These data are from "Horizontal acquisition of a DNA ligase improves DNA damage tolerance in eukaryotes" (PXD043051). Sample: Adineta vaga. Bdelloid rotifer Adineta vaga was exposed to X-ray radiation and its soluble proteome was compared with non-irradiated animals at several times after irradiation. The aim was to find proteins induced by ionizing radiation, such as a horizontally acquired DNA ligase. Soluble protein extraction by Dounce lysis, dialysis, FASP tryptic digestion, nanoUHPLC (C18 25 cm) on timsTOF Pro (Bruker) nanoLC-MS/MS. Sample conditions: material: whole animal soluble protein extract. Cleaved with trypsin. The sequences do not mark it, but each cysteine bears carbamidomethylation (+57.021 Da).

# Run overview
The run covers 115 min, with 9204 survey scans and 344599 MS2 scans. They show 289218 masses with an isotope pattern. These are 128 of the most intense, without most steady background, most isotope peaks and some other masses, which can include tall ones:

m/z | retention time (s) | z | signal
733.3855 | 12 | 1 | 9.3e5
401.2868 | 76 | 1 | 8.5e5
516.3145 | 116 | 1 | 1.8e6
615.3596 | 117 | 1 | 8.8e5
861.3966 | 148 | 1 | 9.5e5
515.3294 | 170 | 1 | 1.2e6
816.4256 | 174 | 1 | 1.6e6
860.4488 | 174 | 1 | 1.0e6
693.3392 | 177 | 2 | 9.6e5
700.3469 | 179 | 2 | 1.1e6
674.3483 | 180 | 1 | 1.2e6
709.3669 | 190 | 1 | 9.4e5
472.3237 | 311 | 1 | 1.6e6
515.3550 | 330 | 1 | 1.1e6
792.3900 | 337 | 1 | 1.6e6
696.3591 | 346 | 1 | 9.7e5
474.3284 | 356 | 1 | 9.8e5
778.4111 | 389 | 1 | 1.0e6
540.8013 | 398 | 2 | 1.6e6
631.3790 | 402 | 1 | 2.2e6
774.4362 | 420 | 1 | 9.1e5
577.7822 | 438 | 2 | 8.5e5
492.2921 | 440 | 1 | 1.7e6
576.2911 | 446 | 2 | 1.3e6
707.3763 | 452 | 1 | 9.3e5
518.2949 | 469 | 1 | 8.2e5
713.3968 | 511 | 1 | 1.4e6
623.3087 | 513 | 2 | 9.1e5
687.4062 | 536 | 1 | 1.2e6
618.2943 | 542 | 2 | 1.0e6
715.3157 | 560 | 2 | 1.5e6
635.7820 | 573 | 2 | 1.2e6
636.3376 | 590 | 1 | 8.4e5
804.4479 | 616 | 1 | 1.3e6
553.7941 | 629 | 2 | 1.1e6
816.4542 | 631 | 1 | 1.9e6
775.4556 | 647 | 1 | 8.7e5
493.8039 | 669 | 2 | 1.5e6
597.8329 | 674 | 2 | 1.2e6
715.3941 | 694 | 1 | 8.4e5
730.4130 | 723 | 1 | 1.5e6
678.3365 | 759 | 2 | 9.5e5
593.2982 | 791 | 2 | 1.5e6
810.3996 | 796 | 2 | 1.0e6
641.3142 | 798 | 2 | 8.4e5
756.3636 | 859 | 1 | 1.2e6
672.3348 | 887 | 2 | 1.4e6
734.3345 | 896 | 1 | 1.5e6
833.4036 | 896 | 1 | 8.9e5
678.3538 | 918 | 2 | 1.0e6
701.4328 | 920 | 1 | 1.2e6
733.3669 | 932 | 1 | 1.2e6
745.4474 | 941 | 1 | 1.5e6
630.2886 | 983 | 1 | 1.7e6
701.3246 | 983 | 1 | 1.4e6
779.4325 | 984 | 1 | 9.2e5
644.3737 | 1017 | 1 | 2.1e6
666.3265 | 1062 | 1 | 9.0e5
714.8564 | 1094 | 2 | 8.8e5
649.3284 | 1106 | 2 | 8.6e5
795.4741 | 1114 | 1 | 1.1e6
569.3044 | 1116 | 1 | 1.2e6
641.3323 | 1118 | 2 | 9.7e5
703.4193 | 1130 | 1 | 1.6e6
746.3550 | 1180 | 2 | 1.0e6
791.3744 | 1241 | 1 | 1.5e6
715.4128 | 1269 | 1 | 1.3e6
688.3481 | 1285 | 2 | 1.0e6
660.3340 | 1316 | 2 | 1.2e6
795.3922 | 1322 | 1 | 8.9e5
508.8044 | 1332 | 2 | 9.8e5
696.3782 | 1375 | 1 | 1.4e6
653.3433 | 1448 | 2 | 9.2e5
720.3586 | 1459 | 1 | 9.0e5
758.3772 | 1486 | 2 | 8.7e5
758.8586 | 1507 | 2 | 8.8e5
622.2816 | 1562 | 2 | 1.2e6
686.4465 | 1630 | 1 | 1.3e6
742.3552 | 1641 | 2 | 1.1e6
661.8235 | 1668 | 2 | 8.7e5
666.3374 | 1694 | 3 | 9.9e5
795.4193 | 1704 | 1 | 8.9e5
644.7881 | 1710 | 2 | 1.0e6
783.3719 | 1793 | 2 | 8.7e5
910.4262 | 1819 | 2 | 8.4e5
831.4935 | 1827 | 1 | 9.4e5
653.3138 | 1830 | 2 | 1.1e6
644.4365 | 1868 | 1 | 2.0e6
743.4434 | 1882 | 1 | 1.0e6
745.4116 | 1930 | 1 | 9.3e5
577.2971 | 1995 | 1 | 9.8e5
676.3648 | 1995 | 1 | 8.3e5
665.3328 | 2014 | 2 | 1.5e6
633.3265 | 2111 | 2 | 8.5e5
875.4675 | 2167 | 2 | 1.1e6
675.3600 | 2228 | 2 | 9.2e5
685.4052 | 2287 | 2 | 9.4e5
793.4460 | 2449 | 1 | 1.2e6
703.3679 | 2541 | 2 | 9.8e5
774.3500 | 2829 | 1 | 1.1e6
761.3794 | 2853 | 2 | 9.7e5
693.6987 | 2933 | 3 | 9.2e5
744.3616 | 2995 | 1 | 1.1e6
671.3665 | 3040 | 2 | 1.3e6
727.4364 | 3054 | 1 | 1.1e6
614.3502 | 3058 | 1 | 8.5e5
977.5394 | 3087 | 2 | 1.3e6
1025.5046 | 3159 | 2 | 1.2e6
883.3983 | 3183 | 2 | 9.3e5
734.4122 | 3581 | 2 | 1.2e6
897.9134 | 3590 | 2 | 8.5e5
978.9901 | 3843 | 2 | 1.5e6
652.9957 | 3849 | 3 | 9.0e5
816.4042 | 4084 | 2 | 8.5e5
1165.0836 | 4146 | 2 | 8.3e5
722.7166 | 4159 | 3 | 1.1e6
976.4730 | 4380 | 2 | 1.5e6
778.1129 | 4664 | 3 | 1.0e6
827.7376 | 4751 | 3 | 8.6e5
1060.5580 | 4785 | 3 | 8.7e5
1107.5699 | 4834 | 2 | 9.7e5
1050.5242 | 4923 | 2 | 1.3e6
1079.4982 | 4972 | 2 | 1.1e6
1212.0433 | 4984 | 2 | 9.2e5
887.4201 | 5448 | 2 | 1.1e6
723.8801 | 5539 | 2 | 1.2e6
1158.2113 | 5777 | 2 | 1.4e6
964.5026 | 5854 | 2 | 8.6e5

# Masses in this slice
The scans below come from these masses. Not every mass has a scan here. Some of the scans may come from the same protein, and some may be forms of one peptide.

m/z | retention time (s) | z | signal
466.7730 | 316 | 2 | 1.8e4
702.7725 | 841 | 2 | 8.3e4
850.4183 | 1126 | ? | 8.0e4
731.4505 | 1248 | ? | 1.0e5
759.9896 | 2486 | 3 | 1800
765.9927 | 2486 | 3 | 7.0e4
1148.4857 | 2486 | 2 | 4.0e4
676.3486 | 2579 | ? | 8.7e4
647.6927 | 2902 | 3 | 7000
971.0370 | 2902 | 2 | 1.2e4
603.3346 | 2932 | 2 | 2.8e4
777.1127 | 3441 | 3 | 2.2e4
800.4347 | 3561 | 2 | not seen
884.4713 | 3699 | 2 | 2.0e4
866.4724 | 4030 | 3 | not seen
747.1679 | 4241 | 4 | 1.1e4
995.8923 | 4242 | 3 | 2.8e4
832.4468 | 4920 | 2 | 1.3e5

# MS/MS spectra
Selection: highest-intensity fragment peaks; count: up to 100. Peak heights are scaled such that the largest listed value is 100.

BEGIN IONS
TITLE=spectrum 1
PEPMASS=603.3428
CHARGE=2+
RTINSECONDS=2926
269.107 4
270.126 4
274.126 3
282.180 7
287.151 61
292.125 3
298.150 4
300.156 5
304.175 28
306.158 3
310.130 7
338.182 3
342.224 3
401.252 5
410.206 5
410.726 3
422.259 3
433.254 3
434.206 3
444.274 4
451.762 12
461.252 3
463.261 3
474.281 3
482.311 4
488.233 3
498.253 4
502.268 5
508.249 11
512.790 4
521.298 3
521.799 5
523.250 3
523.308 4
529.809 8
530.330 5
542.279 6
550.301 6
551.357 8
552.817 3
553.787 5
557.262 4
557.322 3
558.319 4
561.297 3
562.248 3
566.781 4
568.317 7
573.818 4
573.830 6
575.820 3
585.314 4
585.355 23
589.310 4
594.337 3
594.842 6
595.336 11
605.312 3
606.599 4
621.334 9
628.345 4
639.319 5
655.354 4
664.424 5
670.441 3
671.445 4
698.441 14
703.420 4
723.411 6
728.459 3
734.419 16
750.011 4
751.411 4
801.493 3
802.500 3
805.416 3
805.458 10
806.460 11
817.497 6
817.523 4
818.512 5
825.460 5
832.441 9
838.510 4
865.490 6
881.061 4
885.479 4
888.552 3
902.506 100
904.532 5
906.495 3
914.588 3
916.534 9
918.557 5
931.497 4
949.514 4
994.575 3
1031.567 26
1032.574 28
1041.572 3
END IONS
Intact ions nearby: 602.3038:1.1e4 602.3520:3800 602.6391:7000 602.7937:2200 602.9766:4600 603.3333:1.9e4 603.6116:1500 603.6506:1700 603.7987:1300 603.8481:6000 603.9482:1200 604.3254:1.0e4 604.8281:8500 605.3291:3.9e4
Peptide: FRPALIFADR (near certain)
Interpreted peaks:
282.180 int(PAL)
287.151 b2-NH3+
304.175 b2+
451.762 y8++
508.249 y4+
521.298 y9-NH3++
529.809 y9++
568.317 b5-NH3+
585.355 b5+
594.337 precursor-H2O++
621.334 y5+
670.441 a6+
698.441 b6+
734.419 y6+
805.458 y7+
885.479 y8-NH3+
902.506 y8+
916.534 b8+
1031.567 b9+
1032.574 b9+ 13C
1041.572 y9-NH3+
Probable co-eluting peptide: YQIHLPLPPK (2+, m/z 603.36): y5+ 551.357, b5+ 655.354, y7+ 801.493, b7+ 865.490, y8+ 914.588

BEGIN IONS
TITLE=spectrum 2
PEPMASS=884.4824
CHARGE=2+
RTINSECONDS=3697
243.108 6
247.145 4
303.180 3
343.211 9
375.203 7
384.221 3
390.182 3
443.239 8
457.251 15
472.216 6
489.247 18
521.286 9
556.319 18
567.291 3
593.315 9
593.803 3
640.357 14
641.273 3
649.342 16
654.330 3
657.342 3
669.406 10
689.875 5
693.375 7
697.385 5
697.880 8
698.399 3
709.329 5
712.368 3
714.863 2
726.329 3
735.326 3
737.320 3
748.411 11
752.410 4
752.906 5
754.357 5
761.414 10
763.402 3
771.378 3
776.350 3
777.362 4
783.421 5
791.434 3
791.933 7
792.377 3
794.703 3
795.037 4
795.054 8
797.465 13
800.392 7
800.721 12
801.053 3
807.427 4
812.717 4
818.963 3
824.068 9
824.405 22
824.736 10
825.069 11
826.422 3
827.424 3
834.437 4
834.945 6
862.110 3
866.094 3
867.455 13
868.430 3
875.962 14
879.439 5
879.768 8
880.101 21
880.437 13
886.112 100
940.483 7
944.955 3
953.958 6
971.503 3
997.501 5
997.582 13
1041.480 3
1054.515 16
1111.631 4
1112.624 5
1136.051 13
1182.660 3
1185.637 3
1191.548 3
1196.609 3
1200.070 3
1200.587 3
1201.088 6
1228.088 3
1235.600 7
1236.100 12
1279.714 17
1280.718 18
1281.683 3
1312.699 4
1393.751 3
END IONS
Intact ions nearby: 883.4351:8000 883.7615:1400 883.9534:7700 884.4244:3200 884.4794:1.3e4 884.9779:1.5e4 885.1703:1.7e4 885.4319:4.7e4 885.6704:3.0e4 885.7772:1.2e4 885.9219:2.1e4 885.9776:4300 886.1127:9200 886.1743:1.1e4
Peptide: VFQNPANLSQLVNRPA (near certain)
Interpreted peaks:
247.145 b2+
343.211 y3+
375.203 b3+
457.251 y4+
472.216 b4-NH3+
489.247 b4+
556.319 y5+
640.357 y12++
657.342 b6+
669.406 y6+
697.385 y13++
697.880 y13++ 13C
752.410 y14-H2O++
752.906 y14-NH3++
754.357 b7-NH3+
761.414 y14++
771.378 b7+
791.434 b14++
797.465 y7+
826.422 y15-NH3++
834.945 y15++
867.455 y8-NH3+
875.962 precursor-NH3++
971.503 b9+
997.582 y9+
1111.631 y10+
1182.660 y11+
1279.714 y12+
1280.718 y12+ 13C
1393.751 y13+

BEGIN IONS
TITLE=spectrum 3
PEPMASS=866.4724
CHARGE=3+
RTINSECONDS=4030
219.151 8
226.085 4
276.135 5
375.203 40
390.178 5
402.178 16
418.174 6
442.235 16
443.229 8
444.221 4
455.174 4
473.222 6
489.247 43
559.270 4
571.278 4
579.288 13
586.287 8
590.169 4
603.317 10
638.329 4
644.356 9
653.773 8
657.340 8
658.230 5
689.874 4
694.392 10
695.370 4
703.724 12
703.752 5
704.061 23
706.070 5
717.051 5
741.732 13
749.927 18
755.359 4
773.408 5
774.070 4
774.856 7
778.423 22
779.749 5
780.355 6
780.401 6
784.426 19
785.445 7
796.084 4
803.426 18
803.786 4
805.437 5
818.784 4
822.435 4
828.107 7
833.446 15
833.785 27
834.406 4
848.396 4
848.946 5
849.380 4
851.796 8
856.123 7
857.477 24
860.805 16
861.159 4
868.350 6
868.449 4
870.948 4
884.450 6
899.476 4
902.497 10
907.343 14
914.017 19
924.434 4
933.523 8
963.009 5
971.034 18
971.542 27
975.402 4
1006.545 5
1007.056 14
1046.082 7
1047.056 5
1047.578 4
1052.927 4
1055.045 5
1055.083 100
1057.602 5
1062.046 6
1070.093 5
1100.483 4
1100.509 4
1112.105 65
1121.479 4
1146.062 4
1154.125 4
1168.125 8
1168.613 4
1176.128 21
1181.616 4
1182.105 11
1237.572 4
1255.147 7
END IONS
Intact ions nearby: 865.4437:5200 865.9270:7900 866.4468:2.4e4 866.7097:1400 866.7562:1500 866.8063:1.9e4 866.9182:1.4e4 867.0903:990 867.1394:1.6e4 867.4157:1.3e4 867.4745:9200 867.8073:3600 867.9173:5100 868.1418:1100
Relative to scan 2, the neutral mass is about 829.45 Da heavier. The peaks in common include scan 2's b3+, b4+ and b6+. Moved by the same mass, divided by the ion's charge: scan 2's y12++ to 1055.083 (y20++ here), y13++ to 1112.105 (y21++ here), y14++ to 1176.128 (y22++ here).
Peptide: VFQNPANLSQLVNRPALGVHPTPQ (very likely)
Interpreted peaks:
219.151 a2+
276.135 int(FQ)
375.203 b3+
390.178 int(FQN)
442.235 y4+
443.229 int(NLSQ)
489.247 b4+
579.288 y5+
657.340 b6+
749.927 y14++
784.426 y22+++
805.437 y15-NH3++
833.446 y23+++
833.785 y23+++ 13C
848.946 y16-NH3++
857.477 y16++
860.805 precursor-NH3+++
884.450 b8+
914.017 y17++
971.034 y18++
971.542 y18++ 13C
1006.545 y19++
1046.082 y20-H2O++
1055.083 y20++
1070.093 b20-NH3++
1112.105 y21++
1176.128 y22++

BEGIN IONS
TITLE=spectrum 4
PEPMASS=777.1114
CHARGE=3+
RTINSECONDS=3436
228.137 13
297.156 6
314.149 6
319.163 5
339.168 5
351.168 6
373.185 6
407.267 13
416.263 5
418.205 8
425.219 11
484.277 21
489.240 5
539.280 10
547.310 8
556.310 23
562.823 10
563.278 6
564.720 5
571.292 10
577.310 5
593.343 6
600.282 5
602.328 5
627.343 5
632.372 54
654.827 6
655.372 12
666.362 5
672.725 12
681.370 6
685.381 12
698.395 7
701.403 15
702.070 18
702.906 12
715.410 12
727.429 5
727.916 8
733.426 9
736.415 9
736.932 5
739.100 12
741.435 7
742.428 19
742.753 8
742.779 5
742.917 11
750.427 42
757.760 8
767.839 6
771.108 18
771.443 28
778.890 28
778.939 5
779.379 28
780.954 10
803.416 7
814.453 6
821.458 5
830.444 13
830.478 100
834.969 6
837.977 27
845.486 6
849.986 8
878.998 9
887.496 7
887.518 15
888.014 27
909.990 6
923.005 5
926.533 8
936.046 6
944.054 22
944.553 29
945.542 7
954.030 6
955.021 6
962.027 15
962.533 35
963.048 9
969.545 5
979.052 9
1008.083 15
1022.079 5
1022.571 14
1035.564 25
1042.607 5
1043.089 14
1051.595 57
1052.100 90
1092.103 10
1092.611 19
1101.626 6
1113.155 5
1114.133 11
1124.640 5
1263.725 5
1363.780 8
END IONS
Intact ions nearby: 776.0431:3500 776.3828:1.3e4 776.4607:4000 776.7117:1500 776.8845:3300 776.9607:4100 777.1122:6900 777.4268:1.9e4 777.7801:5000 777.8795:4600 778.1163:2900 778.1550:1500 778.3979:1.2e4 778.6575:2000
Peptide: NLSQLVNRPALGVHPTPQFIK (near certain)
Interpreted peaks:
228.137 b2+
297.156 b3-H2O+
373.185 int(PQF)
407.267 y3+
425.219 b4-H2O+
484.277 y8++
539.280 b5-NH3+
547.310 b10++
556.310 b5+
571.292 int(PTPQF)
632.372 y5+
655.372 b6+
701.403 y19+++
702.906 y13++
715.410 y6-H2O+
733.426 y6+
739.100 y20+++
741.435 b14-H2O++
750.427 b14++
771.108 precursor-H2O+++
771.443 precursor-NH3+++
780.954 y14++
830.478 y7+
837.977 y15++
878.998 y16-NH3++
887.518 y16++
888.014 y16++ 13C
944.054 y17++
944.553 y17++ 13C
962.027 b18++
1008.083 y18++
1022.571 b9+
1035.564 b19++
1042.607 y19-H2O++
1043.089 y19-NH3++
1051.595 y19++
1052.100 y19++ 13C
1092.103 b20++
1092.611 b20++ 13C
1263.725 b12+

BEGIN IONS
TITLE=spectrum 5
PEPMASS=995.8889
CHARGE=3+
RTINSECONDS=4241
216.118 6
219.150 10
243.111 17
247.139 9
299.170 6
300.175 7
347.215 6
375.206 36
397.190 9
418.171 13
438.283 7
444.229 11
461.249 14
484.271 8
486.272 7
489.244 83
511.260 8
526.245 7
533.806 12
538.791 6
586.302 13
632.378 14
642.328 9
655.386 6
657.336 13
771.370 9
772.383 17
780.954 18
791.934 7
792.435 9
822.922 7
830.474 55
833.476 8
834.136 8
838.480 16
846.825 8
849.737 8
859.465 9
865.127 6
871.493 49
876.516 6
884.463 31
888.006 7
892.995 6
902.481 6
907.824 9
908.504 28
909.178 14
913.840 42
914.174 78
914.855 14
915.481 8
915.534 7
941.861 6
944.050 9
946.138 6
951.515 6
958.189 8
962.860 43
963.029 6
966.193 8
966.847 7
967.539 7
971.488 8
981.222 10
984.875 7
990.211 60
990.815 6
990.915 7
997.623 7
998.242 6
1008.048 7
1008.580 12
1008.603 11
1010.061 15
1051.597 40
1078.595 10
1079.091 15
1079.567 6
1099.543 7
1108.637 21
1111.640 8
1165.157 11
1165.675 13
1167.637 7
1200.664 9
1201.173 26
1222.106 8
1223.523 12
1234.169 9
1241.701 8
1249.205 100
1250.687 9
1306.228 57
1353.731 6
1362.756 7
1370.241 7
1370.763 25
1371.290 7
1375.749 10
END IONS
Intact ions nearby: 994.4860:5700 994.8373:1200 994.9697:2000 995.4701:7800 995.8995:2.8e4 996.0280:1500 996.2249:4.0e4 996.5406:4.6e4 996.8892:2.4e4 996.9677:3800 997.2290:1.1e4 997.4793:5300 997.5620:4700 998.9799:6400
Compared with scan 3, this peptide measures about 388.25 Da heavier. The peaks in common include scan 3's b3+, b4+, b6+ and b8+. Moved by the same mass, divided by the ion's charge: that scan's y4+ to 830.474 (y7+ here), y5+ to 967.539 (y8+ here), y14++ to 944.050 (y17++ here), y16++ to 1051.597 (y19++ here), y18++ to 1165.157 (y21++ here).
Peptide: VFQNPANLSQLVNRPALGVHPTPQFIK (near certain)
Interpreted peaks:
219.150 a2+
243.111 int(QN)
247.139 b2+
299.170 int(ANL)
375.206 b3+
438.283 int(RPAL)
461.249 a4+
484.271 y8++
486.272 int(PQFI)
489.244 b4+
533.806 y9++
586.302 b5+
632.378 y5+
657.336 b6+
771.370 b7+
780.954 y14++
830.474 y7+
884.463 b8+
913.840 y25+++
914.174 y25+++ 13C
944.050 y17++
951.515 b18-H2O++
962.860 y26+++
967.539 y8+
971.488 b9+
990.211 precursor-NH3+++
1010.061 b19++
1051.597 y19++
1078.595 b20++
1079.091 b20++ 13C
1099.543 b10+
1165.157 y21++
1200.664 y22++
1249.205 y23++
1306.228 y24++
1370.241 y25++

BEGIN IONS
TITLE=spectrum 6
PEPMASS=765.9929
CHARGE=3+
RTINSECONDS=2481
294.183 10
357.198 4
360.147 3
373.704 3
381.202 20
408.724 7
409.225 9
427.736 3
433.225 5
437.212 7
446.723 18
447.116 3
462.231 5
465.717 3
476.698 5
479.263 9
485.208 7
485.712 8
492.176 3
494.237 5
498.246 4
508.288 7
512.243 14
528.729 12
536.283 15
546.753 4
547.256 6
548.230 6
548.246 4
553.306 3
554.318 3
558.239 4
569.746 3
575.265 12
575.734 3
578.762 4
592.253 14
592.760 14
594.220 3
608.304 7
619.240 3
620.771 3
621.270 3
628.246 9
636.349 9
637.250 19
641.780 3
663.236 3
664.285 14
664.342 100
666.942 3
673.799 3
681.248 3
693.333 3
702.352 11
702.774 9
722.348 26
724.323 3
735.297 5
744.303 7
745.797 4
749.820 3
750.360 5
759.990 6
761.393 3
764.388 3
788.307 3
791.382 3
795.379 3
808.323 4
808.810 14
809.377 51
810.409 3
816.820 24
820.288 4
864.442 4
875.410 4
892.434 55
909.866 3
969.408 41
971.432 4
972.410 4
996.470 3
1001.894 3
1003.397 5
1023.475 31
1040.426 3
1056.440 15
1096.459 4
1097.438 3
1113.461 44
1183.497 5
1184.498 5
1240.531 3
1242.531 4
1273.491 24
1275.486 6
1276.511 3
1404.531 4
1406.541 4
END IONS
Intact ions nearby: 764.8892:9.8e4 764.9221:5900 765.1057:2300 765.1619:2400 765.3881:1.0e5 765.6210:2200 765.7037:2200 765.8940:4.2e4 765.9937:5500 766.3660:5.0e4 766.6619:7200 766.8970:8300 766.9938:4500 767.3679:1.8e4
Peptide: GLEHVQPMMCGSCSNENAFK (near certain)
Interpreted peaks:
294.183 y2+
381.202 b7++
437.212 b4+
446.723 b8++
462.231 y4-NH3+
476.698 y8-NH3++
479.263 y4+
485.208 y8++
485.712 y8++ 13C
494.237 int(EHVQ)
508.288 a5+
512.243 b9++
528.729 y9++
536.283 b5+
548.230 y10-H2O++
592.253 b10++
592.760 b10++ 13C
608.304 y5+
620.771 b11++
621.270 b11++ 13C
628.246 y11-H2O++
636.349 a6+
637.250 y11++
664.285 b12++
664.342 b6+
702.774 y12++
722.348 y6+
735.297 b13-H2O++
744.303 b13++
759.990 precursor-H2O+++
761.393 b7+
809.377 y7+
816.820 y14++
864.442 a8+
875.410 b8-NH3+
892.434 b8+
969.408 y8+
1001.894 b18++
1023.475 b9+
1056.440 y9+
1113.461 y10+
1183.497 b10+
1184.498 b10+ 13C
1240.531 b11+
1273.491 y11+
1404.531 y12+

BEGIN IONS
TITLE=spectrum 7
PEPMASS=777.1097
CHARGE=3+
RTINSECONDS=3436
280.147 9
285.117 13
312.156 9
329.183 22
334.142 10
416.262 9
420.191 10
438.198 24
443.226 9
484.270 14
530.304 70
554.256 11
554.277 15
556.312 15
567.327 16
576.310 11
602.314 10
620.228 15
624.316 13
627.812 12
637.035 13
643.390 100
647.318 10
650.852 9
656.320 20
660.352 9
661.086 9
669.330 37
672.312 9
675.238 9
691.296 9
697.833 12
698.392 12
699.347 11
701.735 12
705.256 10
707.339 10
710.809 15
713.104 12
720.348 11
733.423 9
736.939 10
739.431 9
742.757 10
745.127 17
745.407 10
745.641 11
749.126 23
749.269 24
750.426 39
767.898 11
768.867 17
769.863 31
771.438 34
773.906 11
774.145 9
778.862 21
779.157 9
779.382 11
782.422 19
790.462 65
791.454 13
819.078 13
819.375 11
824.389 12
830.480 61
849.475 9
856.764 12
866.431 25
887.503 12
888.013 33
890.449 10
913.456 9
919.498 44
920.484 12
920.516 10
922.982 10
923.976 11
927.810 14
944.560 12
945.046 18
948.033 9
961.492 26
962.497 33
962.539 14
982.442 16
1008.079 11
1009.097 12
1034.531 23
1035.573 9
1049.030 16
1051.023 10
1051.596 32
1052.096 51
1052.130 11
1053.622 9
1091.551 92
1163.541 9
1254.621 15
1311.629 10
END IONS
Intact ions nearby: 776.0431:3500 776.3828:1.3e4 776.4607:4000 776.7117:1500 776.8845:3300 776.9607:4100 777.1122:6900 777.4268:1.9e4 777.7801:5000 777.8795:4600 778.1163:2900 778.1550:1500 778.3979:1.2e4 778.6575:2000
Same precursor as scan 4 and at about the same time. The peaks in common include that scan's b14++, b19++, y6+, y7+, y8++, y16++, y18++ and y19++.
Peptide: NLSQLVNRPALGVHPTPQFIK (very likely)
Interpreted peaks:
443.226 b4+
484.270 y8++
556.312 b5+
733.423 y6+
750.426 b14++
771.438 precursor-NH3+++
830.480 y7+
849.475 b16++
887.503 y16++
1008.079 y18++
1035.573 b19++
1051.596 y19++
1052.096 y19++ 13C

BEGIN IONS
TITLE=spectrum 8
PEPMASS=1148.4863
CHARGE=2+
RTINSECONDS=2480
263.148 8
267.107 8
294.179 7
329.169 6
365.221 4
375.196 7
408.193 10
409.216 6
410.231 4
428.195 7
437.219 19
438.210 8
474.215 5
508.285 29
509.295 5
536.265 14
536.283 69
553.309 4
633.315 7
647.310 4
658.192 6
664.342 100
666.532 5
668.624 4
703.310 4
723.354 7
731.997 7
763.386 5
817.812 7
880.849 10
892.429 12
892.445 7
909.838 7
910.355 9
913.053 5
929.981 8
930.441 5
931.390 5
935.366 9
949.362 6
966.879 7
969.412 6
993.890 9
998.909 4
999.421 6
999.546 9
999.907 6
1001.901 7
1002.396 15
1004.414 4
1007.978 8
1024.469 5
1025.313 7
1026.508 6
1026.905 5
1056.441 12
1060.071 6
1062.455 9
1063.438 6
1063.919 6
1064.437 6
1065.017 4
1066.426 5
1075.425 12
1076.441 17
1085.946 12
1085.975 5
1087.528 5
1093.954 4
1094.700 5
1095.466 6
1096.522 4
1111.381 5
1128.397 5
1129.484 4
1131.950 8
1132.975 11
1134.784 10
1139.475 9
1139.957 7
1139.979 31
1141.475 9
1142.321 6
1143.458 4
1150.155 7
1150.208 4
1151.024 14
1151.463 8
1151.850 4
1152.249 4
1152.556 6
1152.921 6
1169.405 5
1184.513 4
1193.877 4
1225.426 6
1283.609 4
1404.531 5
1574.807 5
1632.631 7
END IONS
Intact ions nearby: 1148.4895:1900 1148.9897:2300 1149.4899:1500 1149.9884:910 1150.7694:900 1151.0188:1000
The same neutral mass as scan 6, in a different charge state and at about the same time. Recurring here: that scan's b5+, b6+, b8+, b18++, y2+, y8+, y9+ and y12+.
Peptide: GLEHVQPMMCGSCSNENAFK (near certain)
Interpreted peaks:
294.179 y2+
365.221 y3+
437.219 b4+
508.285 a5+
536.283 b5+
647.310 b6-NH3+
664.342 b6+
880.849 y15++
892.429 b8+
969.412 y8+
998.909 y17++
1001.901 b18++
1002.396 b18++ 13C
1056.441 y9+
1063.438 y18++
1066.426 b19-H2O++
1075.425 b19++
1095.466 y10-H2O+
1139.475 precursor-H2O++
1139.979 precursor-NH3++
1404.531 y12+
1632.631 y14+

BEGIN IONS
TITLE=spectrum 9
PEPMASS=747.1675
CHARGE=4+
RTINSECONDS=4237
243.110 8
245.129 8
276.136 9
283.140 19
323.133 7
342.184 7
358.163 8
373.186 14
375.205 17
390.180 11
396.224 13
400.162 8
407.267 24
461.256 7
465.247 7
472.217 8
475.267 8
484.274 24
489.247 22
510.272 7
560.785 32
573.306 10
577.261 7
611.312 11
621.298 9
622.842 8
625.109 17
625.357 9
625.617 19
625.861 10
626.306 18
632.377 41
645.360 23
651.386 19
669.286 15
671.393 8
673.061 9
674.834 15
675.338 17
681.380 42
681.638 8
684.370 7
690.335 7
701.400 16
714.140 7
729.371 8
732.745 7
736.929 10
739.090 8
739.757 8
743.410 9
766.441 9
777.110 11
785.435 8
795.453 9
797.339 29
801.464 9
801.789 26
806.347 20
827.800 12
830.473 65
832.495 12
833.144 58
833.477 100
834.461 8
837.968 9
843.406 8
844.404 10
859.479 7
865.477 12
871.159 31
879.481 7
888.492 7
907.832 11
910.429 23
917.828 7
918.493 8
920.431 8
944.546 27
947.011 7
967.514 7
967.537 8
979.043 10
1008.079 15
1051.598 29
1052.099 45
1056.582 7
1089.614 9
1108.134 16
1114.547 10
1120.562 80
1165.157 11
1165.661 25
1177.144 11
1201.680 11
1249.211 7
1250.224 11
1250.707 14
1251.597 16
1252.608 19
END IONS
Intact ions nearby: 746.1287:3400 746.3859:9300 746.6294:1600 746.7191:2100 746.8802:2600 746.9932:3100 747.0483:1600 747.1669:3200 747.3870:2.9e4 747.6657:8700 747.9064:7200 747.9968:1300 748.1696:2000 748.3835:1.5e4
Same neutral mass as scan 5, in a different charge state and at about the same time. The peaks in common include that scan's b4+, y5+, y7+, y8+, y8++, y19++, y21++ and y23++.
Peptide: VFQNPANLSQLVNRPALGVHPTPQFIK (very likely)
Interpreted peaks:
283.140 int(NPA)
373.186 int(PQF)
375.205 b3+
390.180 int(FQN)
396.224 int(PANL)
407.267 y3+
472.217 b4-NH3+
475.267 y8-H2O++
484.274 y8++
489.247 b4+
611.312 int(PANLSQ)
632.377 y5+
645.360 y12-H2O++
684.370 int(PTPQFI)
701.400 y19+++
739.090 y20+++
777.110 y21+++
785.435 b22+++
830.473 y7+
833.144 y23+++
833.477 y23+++ 13C
837.968 y15++
871.159 y24+++
967.537 y8+
1008.079 y18++
1051.598 y19++
1052.099 y19++ 13C
1108.134 y20++
1165.157 y21++
1165.661 y21++ 13C
1249.211 y23++

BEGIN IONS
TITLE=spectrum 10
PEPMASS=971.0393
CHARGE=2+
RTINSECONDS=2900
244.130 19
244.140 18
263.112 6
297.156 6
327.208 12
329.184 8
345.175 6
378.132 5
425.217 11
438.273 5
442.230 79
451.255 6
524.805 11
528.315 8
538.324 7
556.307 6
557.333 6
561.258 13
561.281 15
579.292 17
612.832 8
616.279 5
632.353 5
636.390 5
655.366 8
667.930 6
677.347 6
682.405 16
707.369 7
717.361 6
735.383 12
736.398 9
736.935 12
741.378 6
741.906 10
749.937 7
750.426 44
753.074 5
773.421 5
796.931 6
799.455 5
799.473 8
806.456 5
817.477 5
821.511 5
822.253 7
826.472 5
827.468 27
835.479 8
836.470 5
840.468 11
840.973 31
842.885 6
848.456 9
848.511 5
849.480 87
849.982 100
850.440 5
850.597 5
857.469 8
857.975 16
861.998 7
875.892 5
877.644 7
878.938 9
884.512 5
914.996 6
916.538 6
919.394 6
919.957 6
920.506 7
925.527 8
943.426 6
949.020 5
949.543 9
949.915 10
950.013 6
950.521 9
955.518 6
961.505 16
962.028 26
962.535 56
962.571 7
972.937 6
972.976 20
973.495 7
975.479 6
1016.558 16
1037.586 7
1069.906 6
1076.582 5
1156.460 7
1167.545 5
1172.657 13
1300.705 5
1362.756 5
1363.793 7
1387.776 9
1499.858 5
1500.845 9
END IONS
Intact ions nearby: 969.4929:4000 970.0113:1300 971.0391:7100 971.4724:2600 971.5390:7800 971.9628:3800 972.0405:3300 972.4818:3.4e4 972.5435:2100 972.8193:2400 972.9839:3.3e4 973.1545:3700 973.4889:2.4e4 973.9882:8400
Relative to scan 7, the neutral mass is about 388.24 Da lighter. Shared peaks include scan 7's b5+, b14++ and b16++. Shifted by that mass, divided by the ion's charge: scan 7's y6+ to 345.175 (y3+ here), y7+ to 442.230 (y4+ here), y19++ to 857.469 (y16++ here).
Peptide: NLSQLVNRPALGVHPTPQ (near certain)
Interpreted peaks:
244.130 y2+
297.156 b3-H2O+
329.184 int(LSQ)
345.175 y3+
425.217 b4-H2O+
438.273 int(PALGV)
442.230 y4+
451.255 y9-H2O++
528.315 a5+
556.307 b5+
561.281 y5-H2O+
579.292 y5+
632.353 b12++
655.366 b6+
717.361 y7-H2O+
735.383 y7+
741.906 b14-NH3++
749.937 y14++
750.426 b14++
840.468 b16-H2O++
840.973 b16-NH3++
848.456 y8+
849.480 b16++
849.982 b16++ 13C
857.469 y16++
857.975 y16++ 13C
925.527 b8+
962.028 precursor-H2O++
962.535 precursor-NH3++
1016.558 y10+
1076.582 b10-NH3+
1172.657 y11+
1499.858 b14+

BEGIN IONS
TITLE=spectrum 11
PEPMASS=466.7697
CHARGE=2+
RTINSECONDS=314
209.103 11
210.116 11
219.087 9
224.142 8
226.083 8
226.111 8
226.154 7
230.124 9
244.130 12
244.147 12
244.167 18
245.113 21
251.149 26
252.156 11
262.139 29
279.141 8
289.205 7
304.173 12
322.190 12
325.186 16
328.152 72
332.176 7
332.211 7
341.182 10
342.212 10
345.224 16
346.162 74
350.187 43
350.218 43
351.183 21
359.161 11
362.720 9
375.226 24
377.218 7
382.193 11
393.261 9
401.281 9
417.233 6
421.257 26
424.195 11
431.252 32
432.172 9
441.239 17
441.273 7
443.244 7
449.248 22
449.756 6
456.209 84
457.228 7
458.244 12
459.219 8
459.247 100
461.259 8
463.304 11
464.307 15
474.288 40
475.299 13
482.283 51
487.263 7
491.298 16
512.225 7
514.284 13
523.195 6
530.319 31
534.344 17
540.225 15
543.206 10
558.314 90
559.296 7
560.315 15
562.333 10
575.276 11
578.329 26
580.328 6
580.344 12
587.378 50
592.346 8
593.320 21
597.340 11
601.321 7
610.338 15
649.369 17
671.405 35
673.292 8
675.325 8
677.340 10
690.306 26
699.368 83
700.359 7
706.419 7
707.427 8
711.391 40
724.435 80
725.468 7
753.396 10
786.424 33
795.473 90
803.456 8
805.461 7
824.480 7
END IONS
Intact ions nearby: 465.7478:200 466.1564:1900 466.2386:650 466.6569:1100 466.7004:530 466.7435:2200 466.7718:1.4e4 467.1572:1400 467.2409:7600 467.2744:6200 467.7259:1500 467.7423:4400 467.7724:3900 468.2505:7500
Peptide: HAHIVLDK (near certain)
Interpreted peaks:
209.103 b2+
230.124 b4++
244.130 y2-H2O+
245.113 y2-NH3+
262.139 y2+
328.152 b3-H2O+
346.162 b3+
350.218 int(HIV)
362.720 y6++
375.226 y3+
421.257 int(AHIV)
431.252 a4+
441.239 b4-H2O+
441.273 int(IVLD)
459.247 b4+
463.304 int(HIVL)
474.288 y4+
530.319 a5+
558.314 b5+
587.378 y5+
671.405 b6+
706.419 y6-H2O+
724.435 y6+
786.424 b7+
795.473 y7+

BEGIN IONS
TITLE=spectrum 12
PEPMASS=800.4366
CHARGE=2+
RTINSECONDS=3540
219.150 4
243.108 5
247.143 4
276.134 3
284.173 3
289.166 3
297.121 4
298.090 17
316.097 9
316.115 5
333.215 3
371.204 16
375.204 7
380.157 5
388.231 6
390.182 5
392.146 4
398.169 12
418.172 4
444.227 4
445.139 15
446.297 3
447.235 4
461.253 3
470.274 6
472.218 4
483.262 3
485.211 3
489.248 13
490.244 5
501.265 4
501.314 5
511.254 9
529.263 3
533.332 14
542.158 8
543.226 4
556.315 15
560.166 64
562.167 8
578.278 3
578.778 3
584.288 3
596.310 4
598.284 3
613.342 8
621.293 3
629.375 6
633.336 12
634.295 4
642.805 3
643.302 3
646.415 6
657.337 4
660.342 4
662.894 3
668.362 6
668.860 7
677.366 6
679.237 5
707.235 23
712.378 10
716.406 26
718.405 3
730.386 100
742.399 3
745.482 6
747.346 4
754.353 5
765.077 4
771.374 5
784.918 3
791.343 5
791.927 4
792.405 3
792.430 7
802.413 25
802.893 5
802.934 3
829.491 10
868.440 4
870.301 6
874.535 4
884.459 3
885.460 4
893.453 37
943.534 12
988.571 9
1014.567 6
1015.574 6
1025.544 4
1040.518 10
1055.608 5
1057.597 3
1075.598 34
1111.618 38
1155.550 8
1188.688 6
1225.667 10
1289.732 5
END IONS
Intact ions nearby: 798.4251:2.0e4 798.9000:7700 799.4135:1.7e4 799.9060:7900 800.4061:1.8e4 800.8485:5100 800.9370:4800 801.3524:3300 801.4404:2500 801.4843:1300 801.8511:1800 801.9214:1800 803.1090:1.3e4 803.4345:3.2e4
Against scan 2, the neutral mass is about 168.09 Da lighter. Shared peaks include that scan's b2+, b3+, b4+, b6+ and b7+. Shifted by that mass: scan 2's y4+ to 289.166 (y2+ here), y5+ to 388.231 (y3+ here), y6+ to 501.314 (y4+ here), y7+ to 629.375 (y5+ here), y9+ to 829.491 (y7+ here).
Peptide: VFQNPANLSQLVNR (near certain)
Interpreted peaks:
219.150 a2+
247.143 b2+
289.166 y2+
371.204 y3-NH3+
375.204 b3+
388.231 y3+
461.253 a4+
472.218 b4-NH3+
489.248 b4+
501.314 y4+
556.315 y10++
613.342 y11++
629.375 y5+
657.337 b6+
668.362 y12-H2O++
668.860 y12-NH3++
677.366 y12++
716.406 y6+
754.353 b7-NH3+
771.374 b7+
791.927 precursor-NH3++
792.430 precursor-NH3++ 13C
829.491 y7+
884.459 b8+
943.534 y8+
1014.567 y9+
1015.574 y9+ 13C
1111.618 y10+
1225.667 y11+

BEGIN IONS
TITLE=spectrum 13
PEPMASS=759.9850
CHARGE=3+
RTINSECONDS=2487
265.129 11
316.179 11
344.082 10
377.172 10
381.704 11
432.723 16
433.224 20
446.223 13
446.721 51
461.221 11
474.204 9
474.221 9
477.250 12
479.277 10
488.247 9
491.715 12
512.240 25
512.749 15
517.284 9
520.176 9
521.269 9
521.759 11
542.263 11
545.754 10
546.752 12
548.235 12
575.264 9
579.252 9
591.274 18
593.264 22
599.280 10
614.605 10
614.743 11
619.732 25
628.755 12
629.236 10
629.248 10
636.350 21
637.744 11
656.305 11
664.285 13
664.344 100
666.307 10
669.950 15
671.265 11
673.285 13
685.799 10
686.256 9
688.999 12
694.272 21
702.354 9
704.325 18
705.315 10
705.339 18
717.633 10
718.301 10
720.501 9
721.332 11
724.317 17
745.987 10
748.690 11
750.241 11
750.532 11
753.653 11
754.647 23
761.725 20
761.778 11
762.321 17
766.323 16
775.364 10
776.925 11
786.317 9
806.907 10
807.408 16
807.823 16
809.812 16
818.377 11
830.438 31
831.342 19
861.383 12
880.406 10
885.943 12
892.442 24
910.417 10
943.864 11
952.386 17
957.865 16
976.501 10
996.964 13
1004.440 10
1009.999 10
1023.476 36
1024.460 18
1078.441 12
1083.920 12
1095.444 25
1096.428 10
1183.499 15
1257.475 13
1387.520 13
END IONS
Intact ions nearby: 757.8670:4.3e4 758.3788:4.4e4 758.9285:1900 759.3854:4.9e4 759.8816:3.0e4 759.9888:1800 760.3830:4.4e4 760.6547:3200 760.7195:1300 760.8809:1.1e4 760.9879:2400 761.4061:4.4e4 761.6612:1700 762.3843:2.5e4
Peptide: GLEHVQPMMCGSCS[-18.0106]NENAFK (long shot); alternatively GLEHVQPMMCGSCSNE[-18.0106]NAFK (long shot); alternatively GLEHVQPMMCGS[-18.0106]CSNENAFK (long shot)
Same sequence; the site is what is uncertain.
Interpreted peaks, assuming the first:
446.721 b8++
512.240 b9++
520.176 int(PMMC)
548.235 y10++
591.274 y5-NH3+
619.732 y11-NH3++
636.350 a6+
664.285 b12++
664.344 b6+
704.325 y6-H2O+
705.315 y6-NH3+
807.823 y14++
892.442 b8+
1023.476 b9+
1078.441 y10-NH3+
1095.444 y10+
1183.499 b10+

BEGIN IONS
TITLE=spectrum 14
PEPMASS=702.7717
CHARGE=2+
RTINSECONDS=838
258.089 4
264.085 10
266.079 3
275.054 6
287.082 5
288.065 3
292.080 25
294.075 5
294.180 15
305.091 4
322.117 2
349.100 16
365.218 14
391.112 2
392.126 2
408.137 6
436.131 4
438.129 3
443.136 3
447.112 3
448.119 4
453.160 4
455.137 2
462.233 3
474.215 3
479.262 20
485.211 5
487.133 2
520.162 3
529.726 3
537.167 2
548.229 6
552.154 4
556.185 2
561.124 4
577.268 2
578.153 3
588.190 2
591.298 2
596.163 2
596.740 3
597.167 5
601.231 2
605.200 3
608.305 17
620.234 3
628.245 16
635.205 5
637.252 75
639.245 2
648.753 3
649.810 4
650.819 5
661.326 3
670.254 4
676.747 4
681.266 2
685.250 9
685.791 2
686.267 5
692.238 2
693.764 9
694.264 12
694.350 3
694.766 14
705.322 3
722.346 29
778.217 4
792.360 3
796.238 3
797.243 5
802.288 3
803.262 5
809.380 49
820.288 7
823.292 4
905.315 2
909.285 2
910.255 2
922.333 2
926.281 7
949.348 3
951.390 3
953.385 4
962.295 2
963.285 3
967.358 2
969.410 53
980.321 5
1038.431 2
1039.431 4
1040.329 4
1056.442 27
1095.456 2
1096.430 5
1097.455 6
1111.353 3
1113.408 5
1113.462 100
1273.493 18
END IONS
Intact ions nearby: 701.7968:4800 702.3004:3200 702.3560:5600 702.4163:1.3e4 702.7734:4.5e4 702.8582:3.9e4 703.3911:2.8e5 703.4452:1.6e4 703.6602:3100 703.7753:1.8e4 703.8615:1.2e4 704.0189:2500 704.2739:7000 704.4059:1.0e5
Against scan 6, the neutral mass is about 891.43 Da lighter. Recurring here: scan 6's y6+, y7+, y8+, y8++, y9+, y10+, y11+ and y11++. Shifted by that mass: that scan's b11+ to 349.100 (b3+ here).
Peptide: MCGSCSNENAFK (near certain)
Interpreted peaks:
264.085 a2+
287.082 int(CGS-H2O)
292.080 b2+
294.180 y2+
305.091 int(CGS)
349.100 b3+
365.218 y3+
392.126 int(GSCS)
408.137 a4+
436.131 b4+
462.233 y4-NH3+
479.262 y4+
485.211 y8++
548.229 y10-H2O++
578.153 b5-H2O+
596.163 b5+
608.305 y5+
628.245 y11-H2O++
637.252 y11++
693.764 precursor-H2O++
694.264 precursor-NH3++
694.766 precursor-NH3++ 13C
705.322 y6-NH3+
722.346 y6+
792.360 y7-NH3+
797.243 b7+
809.380 y7+
926.281 b8+
951.390 y8-H2O+
969.410 y8+
1038.431 y9-H2O+
1040.329 b9+
1056.442 y9+
1095.456 y10-H2O+
1096.430 y10-NH3+
1111.353 b10+
1113.462 y10+
1273.493 y11+

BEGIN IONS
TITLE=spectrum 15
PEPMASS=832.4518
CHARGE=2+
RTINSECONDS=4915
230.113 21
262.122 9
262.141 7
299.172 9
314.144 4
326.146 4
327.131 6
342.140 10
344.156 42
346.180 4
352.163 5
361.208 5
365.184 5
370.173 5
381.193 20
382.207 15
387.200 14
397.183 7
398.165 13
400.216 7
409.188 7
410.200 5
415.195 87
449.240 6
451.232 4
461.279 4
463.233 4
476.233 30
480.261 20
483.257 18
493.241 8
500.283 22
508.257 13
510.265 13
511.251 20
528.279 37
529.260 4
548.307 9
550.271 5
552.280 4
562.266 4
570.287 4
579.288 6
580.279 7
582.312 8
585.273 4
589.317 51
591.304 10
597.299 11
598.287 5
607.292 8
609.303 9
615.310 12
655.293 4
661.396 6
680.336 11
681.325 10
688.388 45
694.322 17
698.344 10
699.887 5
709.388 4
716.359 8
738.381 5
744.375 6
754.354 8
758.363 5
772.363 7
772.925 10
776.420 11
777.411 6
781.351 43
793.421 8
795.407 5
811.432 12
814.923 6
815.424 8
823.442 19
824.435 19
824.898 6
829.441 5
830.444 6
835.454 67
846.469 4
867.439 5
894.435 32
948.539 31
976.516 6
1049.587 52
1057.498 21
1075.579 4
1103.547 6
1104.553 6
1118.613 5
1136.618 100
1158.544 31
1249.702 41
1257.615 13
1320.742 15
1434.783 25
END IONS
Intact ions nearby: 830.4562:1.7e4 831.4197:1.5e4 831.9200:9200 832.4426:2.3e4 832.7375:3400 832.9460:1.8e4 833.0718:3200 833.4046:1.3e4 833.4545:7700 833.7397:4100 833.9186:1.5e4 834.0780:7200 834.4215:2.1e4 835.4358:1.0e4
Peptide: TQNALSTIFVLDVDK (near certain)
Interpreted peaks:
230.113 b2+
262.141 y2+
299.172 int(NAL)
314.144 int(QNA)
326.146 b3-H2O+
327.131 b3-NH3+
344.156 b3+
361.208 y3+
387.200 a4+
397.183 b4-H2O+
398.165 b4-NH3+
415.195 b4+
449.240 int(STIF)
461.279 int(TIFV)
476.233 y4+
500.283 a5+
510.265 b5-H2O+
511.251 b5-NH3+
528.279 b5+
589.317 y5+
597.299 b6-H2O+
598.287 b6-NH3+
615.310 b6+
688.388 y6+
698.344 b7-H2O+
709.388 y13-NH3++
716.359 b7+
772.925 y14-H2O++
811.432 b8-H2O+
823.442 precursor-H2O++
829.441 b8+
835.454 y7+
948.539 y8+
976.516 b9+
1049.587 y9+
1075.579 b10+
1118.613 y10-H2O+
1136.618 y10+
1249.702 y11+
1320.742 y12+
1434.783 y13+
Probable co-eluting peptide: GFGFVTYLSSSMVDR (2+, m/z 833.40): b4+ 409.188, b5+ 508.257, b6+ 609.303, y6+ 694.322, b7+ 772.363, y7+ 781.351, y8+ 894.435, y9+ 1057.498, y10+ 1158.544, y11+ 1257.615

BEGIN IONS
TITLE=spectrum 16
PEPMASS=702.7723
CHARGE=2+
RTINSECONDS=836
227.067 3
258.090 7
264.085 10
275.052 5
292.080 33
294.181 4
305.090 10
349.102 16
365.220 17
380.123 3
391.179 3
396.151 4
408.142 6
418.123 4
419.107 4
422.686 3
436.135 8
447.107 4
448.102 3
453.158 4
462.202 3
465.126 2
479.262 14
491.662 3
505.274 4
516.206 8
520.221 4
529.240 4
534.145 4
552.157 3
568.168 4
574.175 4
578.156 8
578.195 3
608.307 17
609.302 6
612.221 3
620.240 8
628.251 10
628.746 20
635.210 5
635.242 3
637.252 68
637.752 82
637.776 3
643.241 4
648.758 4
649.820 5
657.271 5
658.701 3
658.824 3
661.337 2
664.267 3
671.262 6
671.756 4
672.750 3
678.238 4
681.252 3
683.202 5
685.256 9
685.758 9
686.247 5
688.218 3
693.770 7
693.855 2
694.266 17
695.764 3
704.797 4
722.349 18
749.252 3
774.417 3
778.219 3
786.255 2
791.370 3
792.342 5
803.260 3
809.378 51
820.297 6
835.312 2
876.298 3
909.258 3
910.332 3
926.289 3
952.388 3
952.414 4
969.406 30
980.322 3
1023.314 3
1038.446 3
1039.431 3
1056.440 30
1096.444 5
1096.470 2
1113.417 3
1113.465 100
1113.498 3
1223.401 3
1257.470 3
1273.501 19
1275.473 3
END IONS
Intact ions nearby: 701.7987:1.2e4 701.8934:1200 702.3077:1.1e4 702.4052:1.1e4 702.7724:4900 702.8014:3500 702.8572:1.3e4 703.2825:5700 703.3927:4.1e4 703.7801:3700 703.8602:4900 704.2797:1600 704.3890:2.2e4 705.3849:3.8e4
Same precursor as scan 14 and at about the same time. The peaks in common include scan 14's y5+, y6+, y7+, y8+, y9+, y10+, y11+ and y11++.
Peptide: MCGSCSNENAFK (near certain)
Interpreted peaks:
264.085 a2+
292.080 b2+
294.181 y2+
305.090 int(CGS)
349.102 b3+
365.220 y3+
418.123 b4-H2O+
436.135 b4+
462.202 int(ENAF)
465.126 int(CGSC)
479.262 y4+
520.221 y9-NH3++
578.156 b5-H2O+
608.307 y5+
628.251 y11-H2O++
628.746 y11-NH3++
637.252 y11++
637.752 y11++ 13C
683.202 b6+
693.770 precursor-H2O++
694.266 precursor-NH3++
722.349 y6+
791.370 y7-H2O+
809.378 y7+
909.258 b8-NH3+
926.289 b8+
952.388 y8-NH3+
969.406 y8+
1023.314 b9-NH3+
1038.446 y9-H2O+
1039.431 y9-NH3+
1056.440 y9+
1096.444 y10-NH3+
1113.465 y10+
1273.501 y11+

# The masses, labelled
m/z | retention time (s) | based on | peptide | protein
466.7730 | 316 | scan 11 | HAHIVLDK | a variant or close relative of (S)-3-amino-2-methylpropionate transaminase (A0A814DF24)
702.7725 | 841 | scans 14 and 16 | MCGSCSNENAFK | a variant or close relative of (S)-3-amino-2-methylpropionate transaminase (A0A814DF24)
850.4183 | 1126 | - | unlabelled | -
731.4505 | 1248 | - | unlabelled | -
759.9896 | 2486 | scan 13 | GLEHVQPMMCGSCS[-18.0106]NENAFK (only a guess) | a variant or close relative of (S)-3-amino-2-methylpropionate transaminase (A0A814DF24), if the peptide is right
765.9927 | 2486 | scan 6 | GLEHVQPMMCGSCSNENAFK | a variant or close relative of (S)-3-amino-2-methylpropionate transaminase (A0A814DF24)
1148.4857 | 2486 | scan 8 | GLEHVQPMMCGSCSNENAFK | a variant or close relative of (S)-3-amino-2-methylpropionate transaminase (A0A814DF24)
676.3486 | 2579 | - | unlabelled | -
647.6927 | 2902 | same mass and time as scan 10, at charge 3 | NLSQLVNRPALGVHPTPQ | (S)-3-amino-2-methylpropionate transaminase (A0A814DF24)
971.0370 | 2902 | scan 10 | NLSQLVNRPALGVHPTPQ | (S)-3-amino-2-methylpropionate transaminase (A0A814DF24)
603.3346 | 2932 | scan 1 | FRPALIFADR | a variant or close relative of (S)-3-amino-2-methylpropionate transaminase (A0A814DF24)
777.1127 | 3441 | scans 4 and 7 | NLSQLVNRPALGVHPTPQFIK | (S)-3-amino-2-methylpropionate transaminase (A0A814DF24)
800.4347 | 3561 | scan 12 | VFQNPANLSQLVNR | (S)-3-amino-2-methylpropionate transaminase (A0A814DF24)
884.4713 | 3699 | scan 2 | VFQNPANLSQLVNRPA | (S)-3-amino-2-methylpropionate transaminase (A0A814DF24)
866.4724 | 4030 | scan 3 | VFQNPANLSQLVNRPALGVHPTPQ | (S)-3-amino-2-methylpropionate transaminase (A0A814DF24)
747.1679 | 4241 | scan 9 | VFQNPANLSQLVNRPALGVHPTPQFIK | (S)-3-amino-2-methylpropionate transaminase (A0A814DF24)
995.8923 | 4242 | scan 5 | VFQNPANLSQLVNRPALGVHPTPQFIK | (S)-3-amino-2-methylpropionate transaminase (A0A814DF24)
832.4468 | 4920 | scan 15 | TQNALSTIFVLDVDK | a variant or close relative of (S)-3-amino-2-methylpropionate transaminase (A0A814DF24)

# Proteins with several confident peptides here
- Scans 1, 2, 3, 4, 5, 6, 7, 8, 9, 10, 11, 12, 14, 15 and 16: 11 peptides of (S)-3-amino-2-methylpropionate transaminase (EDS130_LOCUS12519, A0A814DF24, Adineta ricciae) or of its close relatives. Scan 13 may belong here too.